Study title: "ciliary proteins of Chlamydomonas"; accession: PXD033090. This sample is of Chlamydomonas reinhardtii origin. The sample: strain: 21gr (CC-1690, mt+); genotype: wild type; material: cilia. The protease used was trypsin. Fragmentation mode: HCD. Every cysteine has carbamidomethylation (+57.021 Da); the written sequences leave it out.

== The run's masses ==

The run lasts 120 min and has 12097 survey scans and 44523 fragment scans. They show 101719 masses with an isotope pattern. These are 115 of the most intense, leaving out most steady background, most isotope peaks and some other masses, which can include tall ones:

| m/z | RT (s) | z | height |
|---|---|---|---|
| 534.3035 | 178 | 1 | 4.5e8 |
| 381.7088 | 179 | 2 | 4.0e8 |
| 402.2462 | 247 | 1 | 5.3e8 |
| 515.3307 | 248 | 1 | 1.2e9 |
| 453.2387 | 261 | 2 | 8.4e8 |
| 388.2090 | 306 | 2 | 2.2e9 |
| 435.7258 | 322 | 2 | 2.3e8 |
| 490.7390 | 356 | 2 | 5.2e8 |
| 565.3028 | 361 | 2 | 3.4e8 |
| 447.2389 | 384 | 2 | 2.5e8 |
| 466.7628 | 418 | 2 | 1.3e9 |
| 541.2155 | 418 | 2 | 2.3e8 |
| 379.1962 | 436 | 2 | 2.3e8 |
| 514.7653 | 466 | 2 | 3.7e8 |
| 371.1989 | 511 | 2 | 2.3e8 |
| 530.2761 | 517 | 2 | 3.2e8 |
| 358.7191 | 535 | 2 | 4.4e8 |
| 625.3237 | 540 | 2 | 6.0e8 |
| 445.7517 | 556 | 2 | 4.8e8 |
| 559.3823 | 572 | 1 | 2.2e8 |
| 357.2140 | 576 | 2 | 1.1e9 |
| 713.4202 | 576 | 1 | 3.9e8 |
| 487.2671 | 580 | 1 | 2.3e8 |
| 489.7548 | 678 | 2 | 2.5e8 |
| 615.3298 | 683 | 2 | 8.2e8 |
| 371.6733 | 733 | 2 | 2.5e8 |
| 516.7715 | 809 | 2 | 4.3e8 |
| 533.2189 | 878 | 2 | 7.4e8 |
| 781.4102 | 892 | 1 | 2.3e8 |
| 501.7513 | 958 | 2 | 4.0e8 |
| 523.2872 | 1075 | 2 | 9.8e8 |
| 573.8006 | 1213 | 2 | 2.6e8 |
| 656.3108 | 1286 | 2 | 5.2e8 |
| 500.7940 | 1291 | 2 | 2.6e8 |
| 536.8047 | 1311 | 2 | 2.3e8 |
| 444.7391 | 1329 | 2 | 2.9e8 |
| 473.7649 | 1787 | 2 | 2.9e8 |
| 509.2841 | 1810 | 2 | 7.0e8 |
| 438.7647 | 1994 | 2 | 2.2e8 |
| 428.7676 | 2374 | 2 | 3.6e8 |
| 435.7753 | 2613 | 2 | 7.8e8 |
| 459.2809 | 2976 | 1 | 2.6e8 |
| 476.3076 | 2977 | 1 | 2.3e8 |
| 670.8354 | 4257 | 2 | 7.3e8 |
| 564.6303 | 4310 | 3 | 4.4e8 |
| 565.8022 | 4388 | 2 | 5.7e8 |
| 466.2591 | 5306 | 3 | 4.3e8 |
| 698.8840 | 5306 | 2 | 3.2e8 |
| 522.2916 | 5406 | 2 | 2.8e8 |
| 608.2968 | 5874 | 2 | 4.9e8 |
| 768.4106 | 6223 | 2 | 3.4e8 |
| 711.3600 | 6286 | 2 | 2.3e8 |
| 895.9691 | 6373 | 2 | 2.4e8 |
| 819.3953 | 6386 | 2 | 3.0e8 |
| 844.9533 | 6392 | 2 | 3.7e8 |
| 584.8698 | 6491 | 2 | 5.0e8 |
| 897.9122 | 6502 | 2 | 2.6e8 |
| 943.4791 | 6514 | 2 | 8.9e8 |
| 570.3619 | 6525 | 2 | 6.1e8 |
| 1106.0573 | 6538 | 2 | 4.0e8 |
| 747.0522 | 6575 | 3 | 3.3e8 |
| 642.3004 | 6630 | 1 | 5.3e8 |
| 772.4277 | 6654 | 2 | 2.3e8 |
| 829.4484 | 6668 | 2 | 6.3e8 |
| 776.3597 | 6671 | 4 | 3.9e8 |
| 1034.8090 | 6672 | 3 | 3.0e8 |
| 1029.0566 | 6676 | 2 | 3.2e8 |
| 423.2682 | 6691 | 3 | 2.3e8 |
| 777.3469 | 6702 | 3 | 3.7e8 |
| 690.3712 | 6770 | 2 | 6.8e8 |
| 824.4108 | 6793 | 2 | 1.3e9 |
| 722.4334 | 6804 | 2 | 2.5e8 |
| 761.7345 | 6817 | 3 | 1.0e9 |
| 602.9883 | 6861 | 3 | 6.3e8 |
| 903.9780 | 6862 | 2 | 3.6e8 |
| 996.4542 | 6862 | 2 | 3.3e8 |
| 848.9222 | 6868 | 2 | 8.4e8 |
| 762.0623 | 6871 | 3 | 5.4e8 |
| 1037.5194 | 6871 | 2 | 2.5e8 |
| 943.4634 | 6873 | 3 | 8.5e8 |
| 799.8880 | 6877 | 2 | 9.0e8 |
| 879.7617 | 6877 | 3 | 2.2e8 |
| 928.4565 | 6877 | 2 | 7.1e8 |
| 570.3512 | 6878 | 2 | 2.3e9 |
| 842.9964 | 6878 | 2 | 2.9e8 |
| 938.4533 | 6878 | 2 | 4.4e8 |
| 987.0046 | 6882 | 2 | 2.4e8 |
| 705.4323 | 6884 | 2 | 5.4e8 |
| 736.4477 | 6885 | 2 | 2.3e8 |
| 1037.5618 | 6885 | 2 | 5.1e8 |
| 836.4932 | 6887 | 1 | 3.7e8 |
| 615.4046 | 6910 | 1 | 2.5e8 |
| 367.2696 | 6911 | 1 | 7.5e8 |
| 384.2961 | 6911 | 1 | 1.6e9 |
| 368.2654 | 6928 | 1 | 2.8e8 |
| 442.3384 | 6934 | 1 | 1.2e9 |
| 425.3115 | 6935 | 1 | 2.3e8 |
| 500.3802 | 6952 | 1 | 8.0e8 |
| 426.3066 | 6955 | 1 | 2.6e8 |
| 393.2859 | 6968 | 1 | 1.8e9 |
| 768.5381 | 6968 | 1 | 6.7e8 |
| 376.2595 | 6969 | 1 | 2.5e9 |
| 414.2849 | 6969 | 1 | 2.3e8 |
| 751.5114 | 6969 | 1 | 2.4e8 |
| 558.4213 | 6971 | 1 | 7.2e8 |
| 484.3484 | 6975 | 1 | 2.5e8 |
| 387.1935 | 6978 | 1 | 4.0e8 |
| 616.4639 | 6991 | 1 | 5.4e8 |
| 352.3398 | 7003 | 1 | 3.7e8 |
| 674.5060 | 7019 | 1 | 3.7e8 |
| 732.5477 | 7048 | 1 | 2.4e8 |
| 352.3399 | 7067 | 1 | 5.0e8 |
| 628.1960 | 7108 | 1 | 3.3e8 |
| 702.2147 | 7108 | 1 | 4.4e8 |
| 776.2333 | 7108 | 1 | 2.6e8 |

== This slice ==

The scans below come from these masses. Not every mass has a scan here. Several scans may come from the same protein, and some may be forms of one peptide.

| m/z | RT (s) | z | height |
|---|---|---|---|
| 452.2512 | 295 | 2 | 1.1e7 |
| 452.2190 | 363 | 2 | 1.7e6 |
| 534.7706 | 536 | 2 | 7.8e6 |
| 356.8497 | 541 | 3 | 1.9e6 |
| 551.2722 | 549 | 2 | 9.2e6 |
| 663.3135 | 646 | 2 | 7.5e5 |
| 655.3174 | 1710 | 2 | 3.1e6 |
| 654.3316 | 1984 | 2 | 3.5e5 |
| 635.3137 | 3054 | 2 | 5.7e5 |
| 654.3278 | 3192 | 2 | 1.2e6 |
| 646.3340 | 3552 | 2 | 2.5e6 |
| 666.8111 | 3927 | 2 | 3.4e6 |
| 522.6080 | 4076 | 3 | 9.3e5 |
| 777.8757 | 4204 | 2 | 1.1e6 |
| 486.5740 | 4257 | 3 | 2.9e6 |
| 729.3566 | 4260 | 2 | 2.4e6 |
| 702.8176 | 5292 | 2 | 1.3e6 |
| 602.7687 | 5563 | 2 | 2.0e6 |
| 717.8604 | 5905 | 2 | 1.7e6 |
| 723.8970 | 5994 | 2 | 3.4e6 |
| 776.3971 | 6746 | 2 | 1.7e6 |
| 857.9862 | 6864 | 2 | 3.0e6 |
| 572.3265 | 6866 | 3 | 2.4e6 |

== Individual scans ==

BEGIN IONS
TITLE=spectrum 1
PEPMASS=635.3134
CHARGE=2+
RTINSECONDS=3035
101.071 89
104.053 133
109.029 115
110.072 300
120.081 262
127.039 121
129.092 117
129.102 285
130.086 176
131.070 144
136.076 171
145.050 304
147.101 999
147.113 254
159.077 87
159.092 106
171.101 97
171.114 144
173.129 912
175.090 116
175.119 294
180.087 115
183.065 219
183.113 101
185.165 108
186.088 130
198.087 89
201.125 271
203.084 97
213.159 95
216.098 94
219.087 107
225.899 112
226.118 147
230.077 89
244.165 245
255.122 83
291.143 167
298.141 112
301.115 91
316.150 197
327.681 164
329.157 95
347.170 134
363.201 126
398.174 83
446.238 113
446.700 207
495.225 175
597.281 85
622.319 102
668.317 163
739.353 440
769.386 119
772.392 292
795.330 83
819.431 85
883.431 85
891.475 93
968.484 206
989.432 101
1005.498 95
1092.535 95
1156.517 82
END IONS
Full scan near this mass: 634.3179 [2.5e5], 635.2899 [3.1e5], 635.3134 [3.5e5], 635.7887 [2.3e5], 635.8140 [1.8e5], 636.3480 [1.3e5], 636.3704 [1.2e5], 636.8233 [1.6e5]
Best candidate: LSDANFM[Oxidation]QSLK
Est. probability: 99%
From: Dynein-1-beta heavy chain, flagellar inner arm I1 complex (DHC10, Q9MBF8)
Assignments: y1 = 147.113, y5 = 622.319, y6 = 769.386, y7 = 883.431, y10 = 1156.517, b2 = 201.125, b3 = 316.150, b7 = 795.330, y1-H2O = 129.102, y1-NH3 = 130.086, y7-CH4SO = 819.431, y9-CH4SO = 1005.498, y10-CH4SO = 1092.535, b2-H2O = 183.113, b3-H2O = 298.141, a2 = 173.129, internal DAN = 301.115, Q immonium = 101.071, M immonium = 104.053, F immonium = 120.081

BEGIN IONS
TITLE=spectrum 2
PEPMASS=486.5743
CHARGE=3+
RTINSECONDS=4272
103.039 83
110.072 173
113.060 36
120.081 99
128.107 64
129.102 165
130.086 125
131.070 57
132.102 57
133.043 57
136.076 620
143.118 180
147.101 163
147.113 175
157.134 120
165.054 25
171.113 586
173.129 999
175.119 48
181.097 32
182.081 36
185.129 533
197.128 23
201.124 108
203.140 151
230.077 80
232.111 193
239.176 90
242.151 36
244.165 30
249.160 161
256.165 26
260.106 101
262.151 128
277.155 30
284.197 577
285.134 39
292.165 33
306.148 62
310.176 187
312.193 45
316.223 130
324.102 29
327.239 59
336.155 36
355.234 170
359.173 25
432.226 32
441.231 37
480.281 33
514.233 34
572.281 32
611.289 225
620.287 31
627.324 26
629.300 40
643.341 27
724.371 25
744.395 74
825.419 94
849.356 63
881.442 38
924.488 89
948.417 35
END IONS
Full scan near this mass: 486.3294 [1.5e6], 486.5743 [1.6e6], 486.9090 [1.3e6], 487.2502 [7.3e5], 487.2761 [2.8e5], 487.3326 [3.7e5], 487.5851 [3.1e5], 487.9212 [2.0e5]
Best candidate: SLNDFHTYAVYK
Est. probability: 99%
From: Dynein-1-beta heavy chain, flagellar inner arm I1 complex (DHC10, Q9MBF8)
Assignments: y1 = 147.113, y2 = 310.176, y4 = 480.281, y5 = 643.341, y6 = 744.395, y7 = 881.442, y7(2+) = 441.231, y9(2+) = 572.281, y10(2+) = 629.300, b2 = 201.124, y1-H2O = 129.102, y1-NH3 = 130.086, y2-H2O = 292.165, y7-H2O(2+) = 432.226, y10-H2O(2+) = 620.287, a2 = 173.129, internal TYA = 336.155, H immonium = 110.072, F immonium = 120.081, Y immonium = 136.076
Probable second peptide in the scan: LYCVVTLPHDSR (3+), giving y1 = 175.119, y2 = 262.151, b2 = 277.155, y5 = 611.289, y6 = 724.371, y7 = 825.419, y8 = 924.488

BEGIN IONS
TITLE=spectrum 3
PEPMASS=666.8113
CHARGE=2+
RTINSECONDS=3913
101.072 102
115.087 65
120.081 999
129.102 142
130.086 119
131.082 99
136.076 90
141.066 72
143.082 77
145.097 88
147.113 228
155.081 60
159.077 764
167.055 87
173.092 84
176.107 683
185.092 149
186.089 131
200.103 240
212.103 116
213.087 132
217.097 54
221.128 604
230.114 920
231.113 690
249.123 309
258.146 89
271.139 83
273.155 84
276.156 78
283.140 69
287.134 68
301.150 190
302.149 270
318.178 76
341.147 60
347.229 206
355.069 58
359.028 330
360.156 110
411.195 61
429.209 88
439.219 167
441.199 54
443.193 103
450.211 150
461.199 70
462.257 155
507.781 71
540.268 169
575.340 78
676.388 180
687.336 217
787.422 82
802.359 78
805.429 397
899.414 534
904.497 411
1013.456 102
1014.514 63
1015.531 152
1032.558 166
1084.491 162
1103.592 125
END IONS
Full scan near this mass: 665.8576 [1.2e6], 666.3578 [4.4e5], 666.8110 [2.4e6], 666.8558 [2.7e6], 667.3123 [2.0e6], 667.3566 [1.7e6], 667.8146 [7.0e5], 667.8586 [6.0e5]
Best candidate: FTANPDFTYEK
Est. probability: 99%
From: Dynein-1-beta heavy chain, flagellar inner arm I1 complex (DHC10, Q9MBF8)
Assignments: y1 = 147.113, y2 = 276.156, y3 = 439.219, y4 = 540.268, y5 = 687.336, y6 = 802.359, y7 = 899.414, y7(2+) = 450.211, y8 = 1013.456, y9 = 1084.491, b2 = 249.123, y1-H2O = 129.102, y1-NH3 = 130.086, y2-H2O = 258.146, b2-H2O = 231.113, b3-H2O = 302.149, a2 = 221.128, internal TA-CO = 145.097, internal TA-H2O = 155.081, internal TA = 173.092, internal PD-CO = 185.092, internal AN = 186.089, internal NP = 212.103, internal PD = 213.087, internal ANP = 283.140, internal TAN = 287.134, internal PDF = 360.156, internal PDFT = 461.199, F immonium = 120.081, Y immonium = 136.076
Probable second peptide in the scan: TGAAQVETLDSLK (2+), giving b2 = 159.077, b3 = 230.114, b4 = 301.150, y3 = 347.229, b5 = 429.209, y4 = 462.257, y5 = 575.340, y6 = 676.388, y7 = 805.429, y8 = 904.497, y9 = 1032.558, y10 = 1103.592

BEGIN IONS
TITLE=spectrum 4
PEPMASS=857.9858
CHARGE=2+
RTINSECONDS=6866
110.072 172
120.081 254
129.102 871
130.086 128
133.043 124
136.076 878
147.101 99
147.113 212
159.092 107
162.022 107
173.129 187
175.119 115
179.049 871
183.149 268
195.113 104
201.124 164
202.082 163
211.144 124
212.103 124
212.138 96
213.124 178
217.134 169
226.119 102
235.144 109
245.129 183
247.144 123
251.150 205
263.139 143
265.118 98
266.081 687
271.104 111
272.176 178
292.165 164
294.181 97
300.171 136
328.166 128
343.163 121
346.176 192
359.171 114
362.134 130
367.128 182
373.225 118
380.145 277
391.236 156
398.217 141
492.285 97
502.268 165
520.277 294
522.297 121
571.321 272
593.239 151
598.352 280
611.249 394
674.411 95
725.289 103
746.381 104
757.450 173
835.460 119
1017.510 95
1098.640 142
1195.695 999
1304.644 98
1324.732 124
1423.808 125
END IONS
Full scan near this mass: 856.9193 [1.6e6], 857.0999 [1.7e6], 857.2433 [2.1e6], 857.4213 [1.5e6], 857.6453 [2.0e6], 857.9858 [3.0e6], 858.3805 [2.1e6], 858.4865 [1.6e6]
Best candidate: KYVEPPVLDLAETLK
Est. probability: 90%
From: Dynein-1-beta heavy chain, flagellar inner arm I1 complex (DHC10, Q9MBF8)
Assignments: y1 = 147.113, y6 = 674.411, y10 = 1098.640, y11 = 1195.695, y11(2+) = 598.352, y12 = 1324.732, y13 = 1423.808, b2 = 292.165, b3 = 391.236, b4 = 520.277, y1-H2O = 129.102, y1-NH3 = 130.086, b3-H2O = 373.225, b4-H2O = 502.268, a4 = 492.285, internal PPV = 294.181, Y immonium = 136.076

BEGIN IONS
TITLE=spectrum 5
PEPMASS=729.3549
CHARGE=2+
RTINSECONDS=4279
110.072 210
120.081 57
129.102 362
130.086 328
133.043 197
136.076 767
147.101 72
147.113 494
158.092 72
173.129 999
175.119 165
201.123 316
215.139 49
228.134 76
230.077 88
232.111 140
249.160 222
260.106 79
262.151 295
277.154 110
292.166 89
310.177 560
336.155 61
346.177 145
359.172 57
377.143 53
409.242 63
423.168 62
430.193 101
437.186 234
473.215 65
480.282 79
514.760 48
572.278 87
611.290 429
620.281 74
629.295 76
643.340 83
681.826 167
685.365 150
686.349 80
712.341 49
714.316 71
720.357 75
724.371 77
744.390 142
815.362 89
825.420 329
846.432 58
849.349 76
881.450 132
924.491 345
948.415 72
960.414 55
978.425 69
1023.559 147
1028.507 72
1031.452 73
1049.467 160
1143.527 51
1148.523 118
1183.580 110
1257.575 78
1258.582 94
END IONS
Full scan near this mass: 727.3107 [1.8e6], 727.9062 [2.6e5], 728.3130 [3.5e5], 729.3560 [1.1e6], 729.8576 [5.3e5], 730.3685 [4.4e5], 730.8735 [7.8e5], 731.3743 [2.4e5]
Same neutral mass as scan 2, at another charge and at about the same time. The peaks in common include that scan's y1, y2, y4, y5, y6, y7, y9(2+) and y10(2+).
Best candidate: SLNDFHTYAVYK
Est. probability: 99%
From: Dynein-1-beta heavy chain, flagellar inner arm I1 complex (DHC10, Q9MBF8)
Assignments: y1 = 147.113, y2 = 310.177, y3 = 409.242, y4 = 480.282, y5 = 643.340, y6 = 744.390, y7 = 881.450, y8 = 1028.507, y8(2+) = 514.760, y9 = 1143.527, y9(2+) = 572.278, y10 = 1257.575, y10(2+) = 629.295, b2 = 201.123, b4 = 430.193, b6 = 714.316, b7 = 815.362, b8 = 978.425, b9 = 1049.467, b10 = 1148.523, y1-H2O = 129.102, y1-NH3 = 130.086, y2-H2O = 292.166, y10-H2O(2+) = 620.281, b8-H2O = 960.414, b9-H2O = 1031.452, a2 = 173.129, precursor-H2O(2+) = 720.357, internal LN = 228.134, internal ND = 230.077, internal TYA = 336.155, internal NDF = 377.143, H immonium = 110.072, F immonium = 120.081, Y immonium = 136.076, y10+i = 1258.582

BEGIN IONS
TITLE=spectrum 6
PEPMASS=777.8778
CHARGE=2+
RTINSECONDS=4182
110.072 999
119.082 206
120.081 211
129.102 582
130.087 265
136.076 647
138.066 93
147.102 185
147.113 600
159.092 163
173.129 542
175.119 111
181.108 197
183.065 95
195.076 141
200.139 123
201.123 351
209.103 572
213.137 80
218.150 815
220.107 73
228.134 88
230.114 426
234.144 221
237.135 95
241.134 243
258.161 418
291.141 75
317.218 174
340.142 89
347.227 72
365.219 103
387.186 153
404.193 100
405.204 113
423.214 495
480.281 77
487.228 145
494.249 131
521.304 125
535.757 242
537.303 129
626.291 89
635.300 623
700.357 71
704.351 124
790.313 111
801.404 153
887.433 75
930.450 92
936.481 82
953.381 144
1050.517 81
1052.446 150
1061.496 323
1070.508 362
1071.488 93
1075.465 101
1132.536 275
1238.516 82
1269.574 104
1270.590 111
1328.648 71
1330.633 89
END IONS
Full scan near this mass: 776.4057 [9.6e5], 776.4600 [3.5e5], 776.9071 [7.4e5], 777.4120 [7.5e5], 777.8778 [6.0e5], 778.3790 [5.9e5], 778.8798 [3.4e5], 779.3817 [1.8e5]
Best candidate: WVHAMETYGYVAK
Est. probability: 99%
From: Dynein-1-beta heavy chain, flagellar inner arm I1 complex (DHC10, Q9MBF8)
Assignments: y1 = 147.113, y2 = 218.150, y3 = 317.218, y4 = 480.281, y5 = 537.303, y8 = 930.450, y9 = 1061.496, y10 = 1132.536, y11(2+) = 635.300, b3 = 423.214, b4 = 494.249, b9 = 1075.465, y1-H2O = 129.102, y1-NH3 = 130.087, y2-H2O = 200.139, y2-NH3 = 201.123, y11-H2O(2+) = 626.291, b3-H2O = 405.204, a2 = 258.161, internal HA-CO = 181.108, internal HA = 209.103, internal VH = 237.135, internal HAM = 340.142, H immonium = 110.072, Y immonium = 136.076, W immonium = 159.092

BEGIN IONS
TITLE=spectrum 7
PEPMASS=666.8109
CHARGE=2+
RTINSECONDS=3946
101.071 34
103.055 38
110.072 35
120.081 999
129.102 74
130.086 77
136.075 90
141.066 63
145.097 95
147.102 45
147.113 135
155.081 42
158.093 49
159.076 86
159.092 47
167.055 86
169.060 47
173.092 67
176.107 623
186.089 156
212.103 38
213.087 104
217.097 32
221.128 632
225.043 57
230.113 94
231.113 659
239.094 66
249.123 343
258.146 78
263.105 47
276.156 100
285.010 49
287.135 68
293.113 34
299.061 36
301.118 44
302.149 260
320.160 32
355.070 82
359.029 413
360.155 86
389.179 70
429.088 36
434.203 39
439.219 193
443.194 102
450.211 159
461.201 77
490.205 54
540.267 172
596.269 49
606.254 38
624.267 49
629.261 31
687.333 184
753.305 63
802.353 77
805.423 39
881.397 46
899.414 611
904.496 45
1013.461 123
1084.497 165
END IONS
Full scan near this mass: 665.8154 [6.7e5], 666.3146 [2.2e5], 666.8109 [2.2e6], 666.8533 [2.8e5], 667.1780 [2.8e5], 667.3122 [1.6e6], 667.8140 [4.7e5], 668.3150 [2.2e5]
Same precursor as scan 3. Shared peaks include scan 3's y3, y4, y5, y6, y7, y7(2+), y8 and y9.
Best candidate: FTANPDFTYEK
Est. probability: 99%
From: Dynein-1-beta heavy chain, flagellar inner arm I1 complex (DHC10, Q9MBF8)
Assignments: y1 = 147.113, y2 = 276.156, y3 = 439.219, y4 = 540.267, y5 = 687.333, y6 = 802.353, y7 = 899.414, y7(2+) = 450.211, y8 = 1013.461, y9 = 1084.497, b2 = 249.123, b3 = 320.160, b4 = 434.203, y1-H2O = 129.102, y1-NH3 = 130.086, y2-H2O = 258.146, y7-H2O = 881.397, b2-H2O = 231.113, b3-H2O = 302.149, b6-NH3 = 629.261, a2 = 221.128, internal TA-CO = 145.097, internal TA-H2O = 155.081, internal AN-CO = 158.093, internal TA = 173.092, internal AN = 186.089, internal NP = 212.103, internal PD = 213.087, internal TAN = 287.135, internal YE = 293.113, internal PDF = 360.155, internal PDFT = 461.201, internal PDFTY = 624.267, internal PDFTYE = 753.305, F immonium = 120.081, Y immonium = 136.075

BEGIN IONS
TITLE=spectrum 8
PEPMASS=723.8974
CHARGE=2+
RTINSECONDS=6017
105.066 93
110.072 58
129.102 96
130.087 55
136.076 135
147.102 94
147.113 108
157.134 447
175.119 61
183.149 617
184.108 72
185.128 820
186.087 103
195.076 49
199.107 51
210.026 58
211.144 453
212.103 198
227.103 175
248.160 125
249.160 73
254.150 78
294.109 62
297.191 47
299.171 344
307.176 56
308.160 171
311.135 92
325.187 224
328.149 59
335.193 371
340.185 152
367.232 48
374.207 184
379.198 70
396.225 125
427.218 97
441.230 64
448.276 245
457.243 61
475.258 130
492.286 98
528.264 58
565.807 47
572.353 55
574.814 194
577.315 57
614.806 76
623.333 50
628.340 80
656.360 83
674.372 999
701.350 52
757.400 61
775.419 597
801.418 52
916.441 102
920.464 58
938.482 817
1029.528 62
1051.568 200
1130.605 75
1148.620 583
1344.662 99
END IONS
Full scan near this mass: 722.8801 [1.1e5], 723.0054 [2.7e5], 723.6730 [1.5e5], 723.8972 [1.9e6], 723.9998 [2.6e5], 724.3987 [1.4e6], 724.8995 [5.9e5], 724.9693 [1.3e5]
Best candidate: LANPLYTPEISTK
Est. probability: 99%
From: Dynein-1-beta heavy chain, flagellar inner arm I1 complex (DHC10, Q9MBF8)
Assignments: y1 = 147.113, y2 = 248.160, y3 = 335.193, y4 = 448.276, y5 = 577.315, y6 = 674.372, y7 = 775.419, y8 = 938.482, y9 = 1051.568, y10 = 1148.620, y10(2+) = 574.814, b2 = 185.128, b3 = 299.171, b4 = 396.225, y1-H2O = 129.102, y1-NH3 = 130.087, y6-H2O = 656.360, y8-H2O = 920.464, y10-H2O = 1130.605, y10-H2O(2+) = 565.807, b4-NH3 = 379.198, b5-NH3 = 492.286, a2 = 157.134, internal PL-CO = 183.149, internal NP-CO = 184.108, internal AN = 186.087, internal TP = 199.107, internal PL = 211.144, internal NP = 212.103, internal PE = 227.103, internal NPL = 325.187, internal TPE = 328.149, internal PEI = 340.185, internal PLY = 374.207, internal PEIS = 427.218, internal PLYT = 475.258, internal PEIST = 528.264, internal PLYTPE = 701.350, Y immonium = 136.076

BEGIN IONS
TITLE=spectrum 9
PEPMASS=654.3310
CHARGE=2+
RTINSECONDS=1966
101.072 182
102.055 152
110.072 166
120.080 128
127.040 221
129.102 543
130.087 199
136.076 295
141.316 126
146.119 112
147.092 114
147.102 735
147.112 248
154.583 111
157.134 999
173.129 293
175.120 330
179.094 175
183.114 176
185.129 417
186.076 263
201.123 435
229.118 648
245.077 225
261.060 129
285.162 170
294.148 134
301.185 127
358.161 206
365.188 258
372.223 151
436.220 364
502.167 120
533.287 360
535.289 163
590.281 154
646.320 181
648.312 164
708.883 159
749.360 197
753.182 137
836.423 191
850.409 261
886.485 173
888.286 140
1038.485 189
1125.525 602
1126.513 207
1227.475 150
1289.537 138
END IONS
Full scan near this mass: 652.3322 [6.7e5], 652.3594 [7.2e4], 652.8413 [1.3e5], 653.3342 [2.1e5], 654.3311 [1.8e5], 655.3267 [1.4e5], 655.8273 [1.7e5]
Best candidate: LDETSVQVAAM[Oxidation]K
Est. probability: 99%
From: Dynein-1-beta heavy chain, flagellar inner arm I1 complex (DHC10, Q9MBF8)
Assignments: y1 = 147.112, y2 = 294.148, y3 = 365.188, y4 = 436.220, y5 = 535.289, b2 = 229.118, b3 = 358.161, y1-H2O = 129.102, y1-NH3 = 130.087, y3-CH4SO = 301.185, y4-CH4SO = 372.223, y6-NH3 = 646.320, a2 = 201.123, Q immonium = 101.072, E immonium = 102.055

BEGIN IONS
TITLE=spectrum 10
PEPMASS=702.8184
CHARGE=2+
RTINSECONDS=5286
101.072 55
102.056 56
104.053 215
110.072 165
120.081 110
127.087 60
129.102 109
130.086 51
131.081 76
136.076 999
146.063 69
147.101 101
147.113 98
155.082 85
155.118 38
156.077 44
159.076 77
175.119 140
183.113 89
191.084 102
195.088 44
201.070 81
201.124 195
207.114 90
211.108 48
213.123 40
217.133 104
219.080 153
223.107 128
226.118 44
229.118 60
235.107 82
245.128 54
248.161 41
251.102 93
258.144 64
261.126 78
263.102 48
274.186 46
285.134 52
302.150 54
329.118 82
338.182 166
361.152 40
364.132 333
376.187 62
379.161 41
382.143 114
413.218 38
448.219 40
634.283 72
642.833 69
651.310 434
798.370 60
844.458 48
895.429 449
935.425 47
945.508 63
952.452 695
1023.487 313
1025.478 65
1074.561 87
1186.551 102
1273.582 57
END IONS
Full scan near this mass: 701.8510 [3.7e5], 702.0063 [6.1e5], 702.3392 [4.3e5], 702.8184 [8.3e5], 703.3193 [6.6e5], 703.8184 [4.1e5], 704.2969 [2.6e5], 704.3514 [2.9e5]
Best candidate: MSYAGPFPSEYR
Est. probability: 99%
From: Dynein-1-beta heavy chain, flagellar inner arm I1 complex (DHC10, Q9MBF8)
Assignments: y1 = 175.119, y2 = 338.182, y5 = 651.310, y6 = 798.370, y7 = 895.429, y7(2+) = 448.219, y8 = 952.452, y9 = 1023.487, y10 = 1186.551, y11 = 1273.582, b2 = 219.080, b3 = 382.143, y5-NH3 = 634.283, y8-NH3 = 935.425, b2-H2O = 201.070, b3-H2O = 364.132, a2 = 191.084, internal GP-CO = 127.087, internal GP = 155.082, internal YA-CO = 207.114, internal PF-CO = 217.133, internal SY-CO = 223.107, internal AGP = 226.118, internal YA = 235.107, internal PF = 245.128, internal SY = 251.102, internal GPF = 302.150, internal SYAG = 379.161, E immonium = 102.056, M immonium = 104.053, F immonium = 120.081, Y immonium = 136.076

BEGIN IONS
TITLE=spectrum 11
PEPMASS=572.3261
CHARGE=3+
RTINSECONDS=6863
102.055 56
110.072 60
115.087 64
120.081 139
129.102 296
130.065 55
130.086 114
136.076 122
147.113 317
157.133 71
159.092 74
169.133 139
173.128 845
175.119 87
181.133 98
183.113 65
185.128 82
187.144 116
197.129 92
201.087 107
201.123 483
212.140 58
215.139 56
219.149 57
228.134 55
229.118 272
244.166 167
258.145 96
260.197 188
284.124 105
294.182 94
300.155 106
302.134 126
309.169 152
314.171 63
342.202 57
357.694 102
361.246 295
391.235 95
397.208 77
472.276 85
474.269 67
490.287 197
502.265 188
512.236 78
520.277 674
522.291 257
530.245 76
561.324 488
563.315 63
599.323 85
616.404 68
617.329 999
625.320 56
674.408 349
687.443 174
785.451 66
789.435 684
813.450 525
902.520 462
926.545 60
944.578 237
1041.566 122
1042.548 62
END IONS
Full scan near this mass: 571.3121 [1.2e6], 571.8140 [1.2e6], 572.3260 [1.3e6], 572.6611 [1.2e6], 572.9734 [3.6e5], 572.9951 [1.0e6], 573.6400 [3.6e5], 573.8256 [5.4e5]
Same neutral mass as scan 4, in a different charge state and at about the same time. Recurring here: scan 4's b3, b4, y1 and y6.
Best candidate: KYVEPPVLDLAETLK
Est. probability: 99%
From: Dynein-1-beta heavy chain, flagellar inner arm I1 complex (DHC10, Q9MBF8)
Assignments: y1 = 147.113, y2 = 260.197, y3 = 361.246, y4 = 490.287, y5 = 561.324, y6 = 674.408, y7 = 789.435, y8 = 902.520, b3 = 391.235, b4 = 520.277, b5 = 617.329, b5(2+) = 309.169, b6(2+) = 357.694, b7 = 813.450, b9 = 1041.566, y1-H2O = 129.102, y1-NH3 = 130.086, y4-H2O = 472.276, b4-H2O = 502.265, b5-H2O = 599.323, a7 = 785.451, internal LA-CO = 157.133, internal PV-CO = 169.133, internal LA = 185.128, internal TL-CO = 187.144, internal PV = 197.129, internal AE = 201.087, internal VE-CO = 201.123, internal TL = 215.139, internal VE = 229.118, internal AET-H2O = 284.124, internal PPV = 294.182, internal DLA = 300.155, internal AET = 302.134, internal LAE = 314.171, internal LDL = 342.202, internal PPVLD = 522.291, E immonium = 102.055, Y immonium = 136.076

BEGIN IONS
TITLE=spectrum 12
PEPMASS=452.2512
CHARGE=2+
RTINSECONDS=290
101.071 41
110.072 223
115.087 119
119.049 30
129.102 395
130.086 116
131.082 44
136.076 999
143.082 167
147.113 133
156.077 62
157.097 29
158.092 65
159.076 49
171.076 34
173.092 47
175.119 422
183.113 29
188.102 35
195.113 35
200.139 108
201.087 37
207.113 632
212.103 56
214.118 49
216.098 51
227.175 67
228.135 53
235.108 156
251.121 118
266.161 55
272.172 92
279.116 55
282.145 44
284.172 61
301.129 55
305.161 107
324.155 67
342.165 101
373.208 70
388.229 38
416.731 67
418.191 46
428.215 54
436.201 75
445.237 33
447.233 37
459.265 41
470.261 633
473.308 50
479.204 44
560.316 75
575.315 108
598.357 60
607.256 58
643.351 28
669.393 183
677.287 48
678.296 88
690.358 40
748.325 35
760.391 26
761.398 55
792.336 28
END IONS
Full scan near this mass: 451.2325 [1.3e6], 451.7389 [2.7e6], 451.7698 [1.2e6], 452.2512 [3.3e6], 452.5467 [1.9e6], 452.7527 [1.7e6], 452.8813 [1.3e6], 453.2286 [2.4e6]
Best candidate: AYAKPPEK
Est. probability: 99%
From: Dynein-1-beta heavy chain, flagellar inner arm I1 complex (DHC10, Q9MBF8)
Assignments: y1 = 147.113, y3 = 373.208, y4 = 470.261, y5 = 598.357, y6 = 669.393, y7(2+) = 416.731, b2 = 235.108, y1-H2O = 129.102, y1-NH3 = 130.086, a2 = 207.113, internal PP = 195.113, internal AK = 200.139, internal PPE = 324.155, Y immonium = 136.076
Probable second peptide in the scan: KTSQYADDYHK (3+), giving y2 = 284.172, b4 = 445.237, y3 = 447.233, y5 = 677.287, y6 = 748.325

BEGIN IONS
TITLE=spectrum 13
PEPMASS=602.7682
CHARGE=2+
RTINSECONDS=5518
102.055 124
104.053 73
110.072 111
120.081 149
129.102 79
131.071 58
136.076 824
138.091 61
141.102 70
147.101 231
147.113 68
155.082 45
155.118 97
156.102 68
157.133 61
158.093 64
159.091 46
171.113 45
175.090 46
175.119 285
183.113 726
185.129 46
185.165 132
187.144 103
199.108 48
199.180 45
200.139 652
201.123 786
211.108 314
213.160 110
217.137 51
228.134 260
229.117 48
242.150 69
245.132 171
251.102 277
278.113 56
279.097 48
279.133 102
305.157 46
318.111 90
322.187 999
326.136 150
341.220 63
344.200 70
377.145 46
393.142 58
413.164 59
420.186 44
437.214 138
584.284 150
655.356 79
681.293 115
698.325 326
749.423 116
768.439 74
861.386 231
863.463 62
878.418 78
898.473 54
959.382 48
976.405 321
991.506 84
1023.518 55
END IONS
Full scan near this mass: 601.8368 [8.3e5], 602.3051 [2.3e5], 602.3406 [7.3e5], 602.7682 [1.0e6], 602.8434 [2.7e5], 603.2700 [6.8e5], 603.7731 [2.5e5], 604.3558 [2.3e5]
Best candidate: EVDYNFDFR
Est. probability: 99%
From: Dynein-1-beta heavy chain, flagellar inner arm I1 complex (DHC10, Q9MBF8)
Assignments: y1 = 175.119, y2 = 322.187, y3 = 437.214, y4 = 584.284, y5 = 698.325, y6 = 861.386, b2 = 229.117, y1-NH3 = 158.093, y2-NH3 = 305.157, y3-NH3 = 420.186, y5-NH3 = 681.293, y7-NH3 = 959.382, b2-H2O = 211.108, b3-H2O = 326.136, a1 = 102.055, a2 = 201.123, internal DY-CO = 251.102, internal YN = 278.113, internal DY = 279.097, internal NFD = 377.145, internal DYN = 393.142, F immonium = 120.081, Y immonium = 136.076

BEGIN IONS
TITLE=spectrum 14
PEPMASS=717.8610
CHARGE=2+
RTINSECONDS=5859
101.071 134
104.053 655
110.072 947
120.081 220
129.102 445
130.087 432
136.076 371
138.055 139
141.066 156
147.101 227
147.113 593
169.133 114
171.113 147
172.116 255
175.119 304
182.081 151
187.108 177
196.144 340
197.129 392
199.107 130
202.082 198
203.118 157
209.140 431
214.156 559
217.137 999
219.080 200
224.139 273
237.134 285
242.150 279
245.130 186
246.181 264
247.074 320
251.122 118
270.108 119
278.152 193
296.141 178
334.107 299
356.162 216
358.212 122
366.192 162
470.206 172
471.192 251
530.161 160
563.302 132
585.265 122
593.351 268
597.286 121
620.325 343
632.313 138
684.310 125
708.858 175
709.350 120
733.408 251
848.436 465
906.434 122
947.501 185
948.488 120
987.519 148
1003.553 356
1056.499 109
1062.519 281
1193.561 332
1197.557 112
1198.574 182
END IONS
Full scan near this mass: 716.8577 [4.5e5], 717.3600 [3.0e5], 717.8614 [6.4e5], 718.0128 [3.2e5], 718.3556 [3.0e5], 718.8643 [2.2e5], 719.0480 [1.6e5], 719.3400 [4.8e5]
Best candidate: QLMDVDLGSTEVK
Est. probability: 99%
From: Dynein-1-beta heavy chain, flagellar inner arm I1 complex (DHC10, Q9MBF8)
Assignments: y1 = 147.113, y2 = 246.181, y5 = 563.302, y6 = 620.325, y7 = 733.408, y8 = 848.436, y9 = 947.501, y11 = 1193.561, y11(2+) = 597.286, b2 = 242.150, y1-H2O = 129.102, y1-NH3 = 130.087, b2-H2O = 224.139, b3-NH3 = 356.162, b4-H2O = 470.206, b4-NH3 = 471.192, a1 = 101.071, a2 = 214.156, precursor-H2O(2+) = 708.858, precursor-NH3(2+) = 709.350, M immonium = 104.053

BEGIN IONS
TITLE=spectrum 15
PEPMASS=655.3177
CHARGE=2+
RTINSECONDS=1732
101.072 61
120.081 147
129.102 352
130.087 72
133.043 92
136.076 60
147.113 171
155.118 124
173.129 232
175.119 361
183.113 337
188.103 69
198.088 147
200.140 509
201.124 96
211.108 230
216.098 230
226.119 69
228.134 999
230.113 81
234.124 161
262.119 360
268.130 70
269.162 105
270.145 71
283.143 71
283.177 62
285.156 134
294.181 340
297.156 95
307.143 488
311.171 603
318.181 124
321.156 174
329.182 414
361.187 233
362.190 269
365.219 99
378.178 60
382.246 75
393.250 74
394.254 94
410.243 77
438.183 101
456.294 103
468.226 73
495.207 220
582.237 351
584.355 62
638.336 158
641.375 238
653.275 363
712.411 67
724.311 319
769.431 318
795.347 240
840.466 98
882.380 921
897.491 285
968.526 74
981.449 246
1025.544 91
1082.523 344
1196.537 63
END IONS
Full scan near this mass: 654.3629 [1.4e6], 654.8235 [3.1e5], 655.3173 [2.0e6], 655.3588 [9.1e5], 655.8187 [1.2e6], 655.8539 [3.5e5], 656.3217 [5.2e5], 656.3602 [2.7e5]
Best candidate: INTVSAAASGMCK
Est. probability: 99%
From: Dynein-1-beta heavy chain, flagellar inner arm I1 complex (DHC10, Q9MBF8)
Assignments: y1 = 147.113, y2 = 307.143, y3 = 438.183, y4 = 495.207, y5 = 582.237, y6 = 653.275, y7 = 724.311, y8 = 795.347, y9 = 882.380, y10 = 981.449, y12 = 1196.537, b2 = 228.134, b3 = 329.182, y1-H2O = 129.102, y1-NH3 = 130.087, b2-NH3 = 211.108, b3-H2O = 311.171, b4-H2O = 410.243, a2 = 200.140, internal TV-CO = 173.129, internal TV-H2O = 183.113, internal NT-CO = 188.103, internal NT-H2O = 198.088, internal TV = 201.124, internal NT = 216.098, internal SAA = 230.113, C(cam) immonium = 133.043

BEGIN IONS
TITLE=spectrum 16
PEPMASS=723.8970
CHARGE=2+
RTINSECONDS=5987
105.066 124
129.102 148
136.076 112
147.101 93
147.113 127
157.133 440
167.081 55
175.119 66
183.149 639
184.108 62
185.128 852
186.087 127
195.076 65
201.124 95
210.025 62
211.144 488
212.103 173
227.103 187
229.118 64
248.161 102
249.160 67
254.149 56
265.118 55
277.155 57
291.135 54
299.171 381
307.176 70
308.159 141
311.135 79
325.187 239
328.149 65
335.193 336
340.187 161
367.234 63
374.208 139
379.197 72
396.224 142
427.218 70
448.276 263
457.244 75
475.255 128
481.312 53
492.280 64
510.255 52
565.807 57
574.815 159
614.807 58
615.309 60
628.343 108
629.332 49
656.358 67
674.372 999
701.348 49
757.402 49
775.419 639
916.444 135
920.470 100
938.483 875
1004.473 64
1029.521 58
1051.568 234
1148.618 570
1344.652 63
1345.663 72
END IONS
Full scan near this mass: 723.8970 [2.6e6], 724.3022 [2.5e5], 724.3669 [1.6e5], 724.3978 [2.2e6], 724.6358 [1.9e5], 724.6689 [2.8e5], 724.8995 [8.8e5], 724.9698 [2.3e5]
Same precursor as scan 8. Recurring here: scan 8's y3, y4, y6, y7, y8, y9, y10 and y10(2+).
Best candidate: LANPLYTPEISTK
Est. probability: 99%
From: Dynein-1-beta heavy chain, flagellar inner arm I1 complex (DHC10, Q9MBF8)
Assignments: y1 = 147.113, y2 = 248.161, y3 = 335.193, y4 = 448.276, y6 = 674.372, y7 = 775.419, y8 = 938.483, y9 = 1051.568, y10 = 1148.618, y10(2+) = 574.815, b2 = 185.128, b3 = 299.171, b4 = 396.224, y1-H2O = 129.102, y6-H2O = 656.358, y7-H2O = 757.402, y8-H2O = 920.470, y10-H2O(2+) = 565.807, b4-NH3 = 379.197, b5-NH3 = 492.280, a2 = 157.133, internal PL-CO = 183.149, internal NP-CO = 184.108, internal AN = 186.087, internal IS = 201.124, internal PL = 211.144, internal NP = 212.103, internal PE = 227.103, internal LY-CO = 249.160, internal YT = 265.118, internal LY = 277.155, internal NPL = 325.187, internal TPE = 328.149, internal PEI = 340.187, internal PLY = 374.208, internal PEIS = 427.218, internal PLYT = 475.255, internal PLYTPE = 701.348, Y immonium = 136.076

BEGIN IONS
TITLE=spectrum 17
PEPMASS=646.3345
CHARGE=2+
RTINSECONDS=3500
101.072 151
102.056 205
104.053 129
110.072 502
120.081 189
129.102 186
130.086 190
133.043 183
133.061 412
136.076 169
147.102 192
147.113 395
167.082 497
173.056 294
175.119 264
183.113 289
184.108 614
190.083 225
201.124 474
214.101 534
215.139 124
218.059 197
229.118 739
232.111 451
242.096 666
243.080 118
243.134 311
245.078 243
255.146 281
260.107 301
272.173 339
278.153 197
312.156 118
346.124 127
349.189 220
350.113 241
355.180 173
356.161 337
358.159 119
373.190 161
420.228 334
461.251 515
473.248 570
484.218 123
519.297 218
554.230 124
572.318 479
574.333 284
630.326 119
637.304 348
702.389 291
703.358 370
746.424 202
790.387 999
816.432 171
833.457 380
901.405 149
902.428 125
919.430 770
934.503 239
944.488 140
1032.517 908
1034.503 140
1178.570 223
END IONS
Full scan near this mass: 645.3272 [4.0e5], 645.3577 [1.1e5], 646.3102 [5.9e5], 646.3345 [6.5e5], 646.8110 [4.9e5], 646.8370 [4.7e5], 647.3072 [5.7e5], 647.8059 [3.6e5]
Compared with scan 9, this peptide measures about 15.99 Da lighter. The peaks in common include that scan's b2, b3 and y1. Moved by the same mass: that scan's y2 to 278.153, y3 to 349.189, y4 to 420.228, y5 to 519.297.
Best candidate: LDETSVQVAAMK
Est. probability: 99%
From: Dynein-1-beta heavy chain, flagellar inner arm I1 complex (DHC10, Q9MBF8)
Assignments: y1 = 147.113, y2 = 278.153, y3 = 349.189, y4 = 420.228, y5 = 519.297, y7 = 746.424, y8 = 833.457, y9 = 934.503, y11 = 1178.570, b2 = 229.118, b3 = 358.159, y1-H2O = 129.102, y1-NH3 = 130.086, y6-NH3 = 630.326, y8-NH3 = 816.432, a2 = 201.124, internal DET = 346.124, internal VAAM = 373.190, Q immonium = 101.072, E immonium = 102.056, M immonium = 104.053

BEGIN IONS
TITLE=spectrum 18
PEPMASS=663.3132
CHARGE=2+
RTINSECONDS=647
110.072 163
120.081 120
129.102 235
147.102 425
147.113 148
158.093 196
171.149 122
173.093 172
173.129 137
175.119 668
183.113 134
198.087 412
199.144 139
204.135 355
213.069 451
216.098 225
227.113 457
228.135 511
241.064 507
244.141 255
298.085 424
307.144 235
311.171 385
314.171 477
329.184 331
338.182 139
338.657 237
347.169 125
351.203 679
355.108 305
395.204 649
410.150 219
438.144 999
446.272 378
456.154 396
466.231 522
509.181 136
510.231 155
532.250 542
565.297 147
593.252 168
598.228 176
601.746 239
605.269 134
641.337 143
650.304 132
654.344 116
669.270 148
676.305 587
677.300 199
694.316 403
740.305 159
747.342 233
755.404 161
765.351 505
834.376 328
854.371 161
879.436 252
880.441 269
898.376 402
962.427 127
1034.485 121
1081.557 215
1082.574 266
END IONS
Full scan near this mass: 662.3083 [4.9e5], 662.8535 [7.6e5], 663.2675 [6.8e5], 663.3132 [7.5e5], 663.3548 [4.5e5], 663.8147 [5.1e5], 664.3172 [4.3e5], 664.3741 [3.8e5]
Relative to scan 15, the neutral mass is about 15.99 Da heavier. Recurring here: scan 15's b2, b3, y1 and y2. Shifted by that mass: scan 15's y5 to 598.228, y6 to 669.270, y7 to 740.305, y9 to 898.376.
Best candidate: INTVSAAASGM[Oxidation]CK
Est. probability: 90%
From: Dynein-1-beta heavy chain, flagellar inner arm I1 complex (DHC10, Q9MBF8)
Assignments: y1 = 147.113, y2 = 307.144, y5 = 598.228, y6 = 669.270, y7 = 740.305, y9 = 898.376, b2 = 228.135, b3 = 329.184, y1-H2O = 129.102, y6-CH4SO = 605.269, y7-CH4SO = 676.305, y8-CH4SO = 747.342, y9-CH4SO = 834.376, b3-H2O = 311.171

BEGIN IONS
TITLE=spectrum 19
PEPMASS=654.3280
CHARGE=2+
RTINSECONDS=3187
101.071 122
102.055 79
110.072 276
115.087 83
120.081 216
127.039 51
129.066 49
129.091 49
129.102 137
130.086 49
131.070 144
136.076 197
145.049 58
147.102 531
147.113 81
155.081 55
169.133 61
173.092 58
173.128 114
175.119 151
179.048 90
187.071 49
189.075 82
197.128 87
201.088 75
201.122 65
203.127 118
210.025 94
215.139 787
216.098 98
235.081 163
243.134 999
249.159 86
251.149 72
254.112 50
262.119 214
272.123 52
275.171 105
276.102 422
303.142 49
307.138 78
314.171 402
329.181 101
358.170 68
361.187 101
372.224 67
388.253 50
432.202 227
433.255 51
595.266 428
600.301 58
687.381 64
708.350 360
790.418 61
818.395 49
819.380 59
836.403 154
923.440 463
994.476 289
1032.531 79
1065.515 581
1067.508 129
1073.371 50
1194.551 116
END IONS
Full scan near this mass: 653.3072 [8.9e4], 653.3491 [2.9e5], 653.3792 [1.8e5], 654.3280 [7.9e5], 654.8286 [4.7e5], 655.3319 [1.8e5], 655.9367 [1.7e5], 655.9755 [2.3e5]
Best candidate: IEAASQLYRPC
Est. probability: 99%
From: Dynein-1-beta heavy chain, flagellar inner arm I1 complex (DHC10, Q9MBF8)
Assignments: y1 = 179.048, y2 = 276.102, y3 = 432.202, y4 = 595.266, y5 = 708.350, y6 = 836.403, y7 = 923.440, y8 = 994.476, y9 = 1065.515, y10 = 1194.551, b2 = 243.134, b3 = 314.171, b6 = 600.301, y6-NH3 = 819.380, a2 = 215.139, internal EA-CO = 173.092, internal EA = 201.088, internal SQ = 216.098, internal EAA-H2O = 254.112, internal EAA = 272.123, internal SQL = 329.181, internal AASQ = 358.170, internal LYR = 433.255, Q immonium = 101.071, E immonium = 102.055, Y immonium = 136.076

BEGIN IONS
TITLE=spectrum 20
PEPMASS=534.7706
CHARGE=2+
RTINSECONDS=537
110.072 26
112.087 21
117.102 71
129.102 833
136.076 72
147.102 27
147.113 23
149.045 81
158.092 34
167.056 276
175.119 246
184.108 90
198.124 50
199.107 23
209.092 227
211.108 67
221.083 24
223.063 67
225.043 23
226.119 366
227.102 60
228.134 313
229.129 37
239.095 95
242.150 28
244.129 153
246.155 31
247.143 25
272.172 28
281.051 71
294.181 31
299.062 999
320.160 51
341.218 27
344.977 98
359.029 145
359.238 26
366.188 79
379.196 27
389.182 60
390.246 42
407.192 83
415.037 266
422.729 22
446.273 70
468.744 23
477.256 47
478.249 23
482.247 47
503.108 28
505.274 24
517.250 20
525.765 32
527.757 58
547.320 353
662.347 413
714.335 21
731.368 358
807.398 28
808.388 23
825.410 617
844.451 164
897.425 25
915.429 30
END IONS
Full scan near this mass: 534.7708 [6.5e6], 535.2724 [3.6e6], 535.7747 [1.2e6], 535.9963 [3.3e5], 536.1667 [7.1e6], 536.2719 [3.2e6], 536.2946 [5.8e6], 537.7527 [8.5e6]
Best candidate: DKYDTSIAR
Est. probability: 99%
From: Dynein-1-beta heavy chain, flagellar inner arm I1 complex (DHC10, Q9MBF8)
Assignments: y1 = 175.119, y2 = 246.155, y3 = 359.238, y4 = 446.273, y5 = 547.320, y6 = 662.347, y7 = 825.410, y8(2+) = 477.256, b2 = 244.129, b3 = 407.192, y1-NH3 = 158.092, y2-NH3 = 229.129, y7-H2O = 807.398, y7-NH3 = 808.388, y8-NH3(2+) = 468.744, b2-H2O = 226.119, b2-NH3 = 227.102, b3-H2O = 389.182, a3 = 379.196, precursor-H2O(2+) = 525.765, R-NH3 immonium = 112.087, Y immonium = 136.076

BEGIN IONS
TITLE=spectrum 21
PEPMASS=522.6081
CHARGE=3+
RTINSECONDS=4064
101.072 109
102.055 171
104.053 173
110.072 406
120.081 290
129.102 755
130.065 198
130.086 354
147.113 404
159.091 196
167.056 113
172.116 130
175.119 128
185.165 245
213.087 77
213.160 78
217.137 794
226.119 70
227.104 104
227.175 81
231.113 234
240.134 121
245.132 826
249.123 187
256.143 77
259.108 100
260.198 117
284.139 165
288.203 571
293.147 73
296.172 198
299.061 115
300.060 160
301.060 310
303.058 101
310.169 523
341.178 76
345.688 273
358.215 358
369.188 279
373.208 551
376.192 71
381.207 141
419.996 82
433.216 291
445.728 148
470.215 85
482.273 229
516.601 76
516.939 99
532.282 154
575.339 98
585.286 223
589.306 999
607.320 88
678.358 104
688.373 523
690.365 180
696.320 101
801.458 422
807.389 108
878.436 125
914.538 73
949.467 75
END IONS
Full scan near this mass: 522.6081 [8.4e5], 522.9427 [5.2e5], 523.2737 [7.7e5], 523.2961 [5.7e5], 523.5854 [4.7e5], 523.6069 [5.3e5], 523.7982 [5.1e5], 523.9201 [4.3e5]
Best candidate: EFDKDKLDDSLLK
Est. probability: 90%
From: Dynein-1-beta heavy chain, flagellar inner arm I1 complex (DHC10, Q9MBF8)
Assignments: y1 = 147.113, y2 = 260.198, y5 = 575.339, y6 = 690.365, y6(2+) = 345.688, y1-H2O = 129.102, y1-NH3 = 130.086, b2-H2O = 259.108, a1 = 102.055, a2 = 249.123, precursor-H2O(3+) = 516.601, precursor-NH3(3+) = 516.939, F immonium = 120.081
Probable second peptide in the scan: RPDIHAAEAFGDLR (3+), giving y1 = 175.119, y2 = 288.203, b3 = 369.188, b4 = 482.273, y5 = 607.320, y6 = 678.358, y8 = 878.436, y9 = 949.467

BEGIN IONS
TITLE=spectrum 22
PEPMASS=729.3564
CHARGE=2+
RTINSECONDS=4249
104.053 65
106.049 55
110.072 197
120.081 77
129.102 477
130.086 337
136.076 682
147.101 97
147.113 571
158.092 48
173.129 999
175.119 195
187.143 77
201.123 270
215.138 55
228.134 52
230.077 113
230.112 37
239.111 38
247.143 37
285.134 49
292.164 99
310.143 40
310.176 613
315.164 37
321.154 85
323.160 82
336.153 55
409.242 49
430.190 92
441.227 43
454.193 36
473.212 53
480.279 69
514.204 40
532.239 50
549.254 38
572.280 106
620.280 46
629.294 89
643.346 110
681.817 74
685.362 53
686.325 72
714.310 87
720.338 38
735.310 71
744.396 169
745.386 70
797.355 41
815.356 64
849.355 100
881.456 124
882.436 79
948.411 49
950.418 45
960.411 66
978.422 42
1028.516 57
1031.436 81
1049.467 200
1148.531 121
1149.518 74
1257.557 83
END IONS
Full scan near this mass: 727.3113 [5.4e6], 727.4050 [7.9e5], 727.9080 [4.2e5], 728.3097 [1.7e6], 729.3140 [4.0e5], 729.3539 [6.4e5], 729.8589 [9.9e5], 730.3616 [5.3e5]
Same neutral mass as scan 2, at another charge and at about the same time. The peaks in common include that scan's y2, y4, y5, y6, y7, y7(2+), y9(2+) and y10(2+).
Best candidate: SLNDFHTYAVYK
Est. probability: 99%
From: Dynein-1-beta heavy chain, flagellar inner arm I1 complex (DHC10, Q9MBF8)
Assignments: y1 = 147.113, y2 = 310.176, y3 = 409.242, y4 = 480.279, y5 = 643.346, y6 = 744.396, y7 = 881.456, y7(2+) = 441.227, y8 = 1028.516, y9(2+) = 572.280, y10(2+) = 629.294, b2 = 201.123, b3 = 315.164, b4 = 430.190, b6 = 714.310, b7 = 815.356, b8 = 978.422, b9 = 1049.467, b10 = 1148.531, y1-H2O = 129.102, y1-NH3 = 130.086, y2-H2O = 292.164, y10-H2O(2+) = 620.280, b7-H2O = 797.355, b8-H2O = 960.411, b9-H2O = 1031.436, a2 = 173.129, a6 = 686.325, precursor-H2O(2+) = 720.338, internal LN = 228.134, internal ND = 230.077, internal HT = 239.111, internal FH = 285.134, internal TYA = 336.153, internal HTYA = 473.212, internal NDFH = 514.204, H immonium = 110.072, F immonium = 120.081, Y immonium = 136.076

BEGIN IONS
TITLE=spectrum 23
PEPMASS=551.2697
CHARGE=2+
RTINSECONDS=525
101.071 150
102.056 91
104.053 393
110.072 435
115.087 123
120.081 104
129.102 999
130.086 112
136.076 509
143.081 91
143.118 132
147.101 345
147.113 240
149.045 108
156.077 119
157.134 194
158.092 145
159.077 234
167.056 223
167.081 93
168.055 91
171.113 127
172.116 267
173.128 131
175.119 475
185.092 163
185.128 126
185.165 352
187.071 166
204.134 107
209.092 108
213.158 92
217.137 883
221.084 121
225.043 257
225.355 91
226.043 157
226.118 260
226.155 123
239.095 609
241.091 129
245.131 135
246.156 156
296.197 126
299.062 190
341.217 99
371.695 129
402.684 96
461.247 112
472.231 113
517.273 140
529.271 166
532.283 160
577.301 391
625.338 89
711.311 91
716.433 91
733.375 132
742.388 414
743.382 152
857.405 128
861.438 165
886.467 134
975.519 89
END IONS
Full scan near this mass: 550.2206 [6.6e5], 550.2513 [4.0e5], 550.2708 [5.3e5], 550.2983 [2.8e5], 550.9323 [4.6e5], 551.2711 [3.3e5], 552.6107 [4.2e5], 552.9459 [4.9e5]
Best candidate: MIDPQGQANK
Est. probability: 55%
From: Dynein-1-beta heavy chain, flagellar inner arm I1 complex (DHC10, Q9MBF8), if the peptide is right
Assignments: y1 = 147.113, y5 = 517.273, y7 = 742.388, y7(2+) = 371.695, y8 = 857.405, b2 = 245.131, y1-H2O = 129.102, y1-NH3 = 130.086, a2 = 217.137, Q immonium = 101.071, M immonium = 104.053

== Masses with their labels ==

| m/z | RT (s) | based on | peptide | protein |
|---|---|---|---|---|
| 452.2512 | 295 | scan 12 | AYAKPPEK | DHC10 |
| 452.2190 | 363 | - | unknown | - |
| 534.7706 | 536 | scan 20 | DKYDTSIAR | DHC10 |
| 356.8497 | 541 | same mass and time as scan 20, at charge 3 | DKYDTSIAR | DHC10 |
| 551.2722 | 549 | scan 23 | MIDPQGQANK (uncertain) | DHC10, if the peptide is right |
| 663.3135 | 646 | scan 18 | INTVSAAASGM[Oxidation]CK | DHC10 |
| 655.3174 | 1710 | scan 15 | INTVSAAASGMCK | DHC10 |
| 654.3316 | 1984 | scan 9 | LDETSVQVAAM[Oxidation]K | DHC10 |
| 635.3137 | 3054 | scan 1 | LSDANFM[Oxidation]QSLK | DHC10 |
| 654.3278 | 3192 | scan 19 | IEAASQLYRPC | DHC10 |
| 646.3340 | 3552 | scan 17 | LDETSVQVAAMK | DHC10 |
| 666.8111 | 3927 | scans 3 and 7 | FTANPDFTYEK | DHC10 |
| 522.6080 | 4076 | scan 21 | EFDKDKLDDSLLK | DHC10 |
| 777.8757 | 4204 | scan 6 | WVHAMETYGYVAK | DHC10 |
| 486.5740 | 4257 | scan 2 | SLNDFHTYAVYK | DHC10 |
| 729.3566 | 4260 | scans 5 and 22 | SLNDFHTYAVYK | DHC10 |
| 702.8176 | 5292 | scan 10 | MSYAGPFPSEYR | DHC10 |
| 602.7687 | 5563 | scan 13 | EVDYNFDFR | DHC10 |
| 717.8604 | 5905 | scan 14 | QLMDVDLGSTEVK | DHC10 |
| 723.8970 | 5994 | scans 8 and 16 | LANPLYTPEISTK | DHC10 |
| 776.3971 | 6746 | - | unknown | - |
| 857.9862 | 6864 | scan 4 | KYVEPPVLDLAETLK | DHC10 |
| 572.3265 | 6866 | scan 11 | KYVEPPVLDLAETLK | DHC10 |

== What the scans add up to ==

- Scans 1, 2, 3, 4, 5, 6, 7, 8, 9, 10, 11, 12, 13, 14, 15, 16, 17, 18, 19, 20, 21 and 22: 15 peptides of Dynein-1-beta heavy chain, flagellar inner arm I1 complex (DHC10, Q9MBF8). These scans cover residues 3019-3031, 3099-3110, 3200-3207, 3232-3255, 3260-3296, 3338-3346, 3403-3414, 3560-3568, 3575-3587, 3686-3696, 3747-3758 and 3901-3915 of its 4513 residues. Scan 23 may belong here too.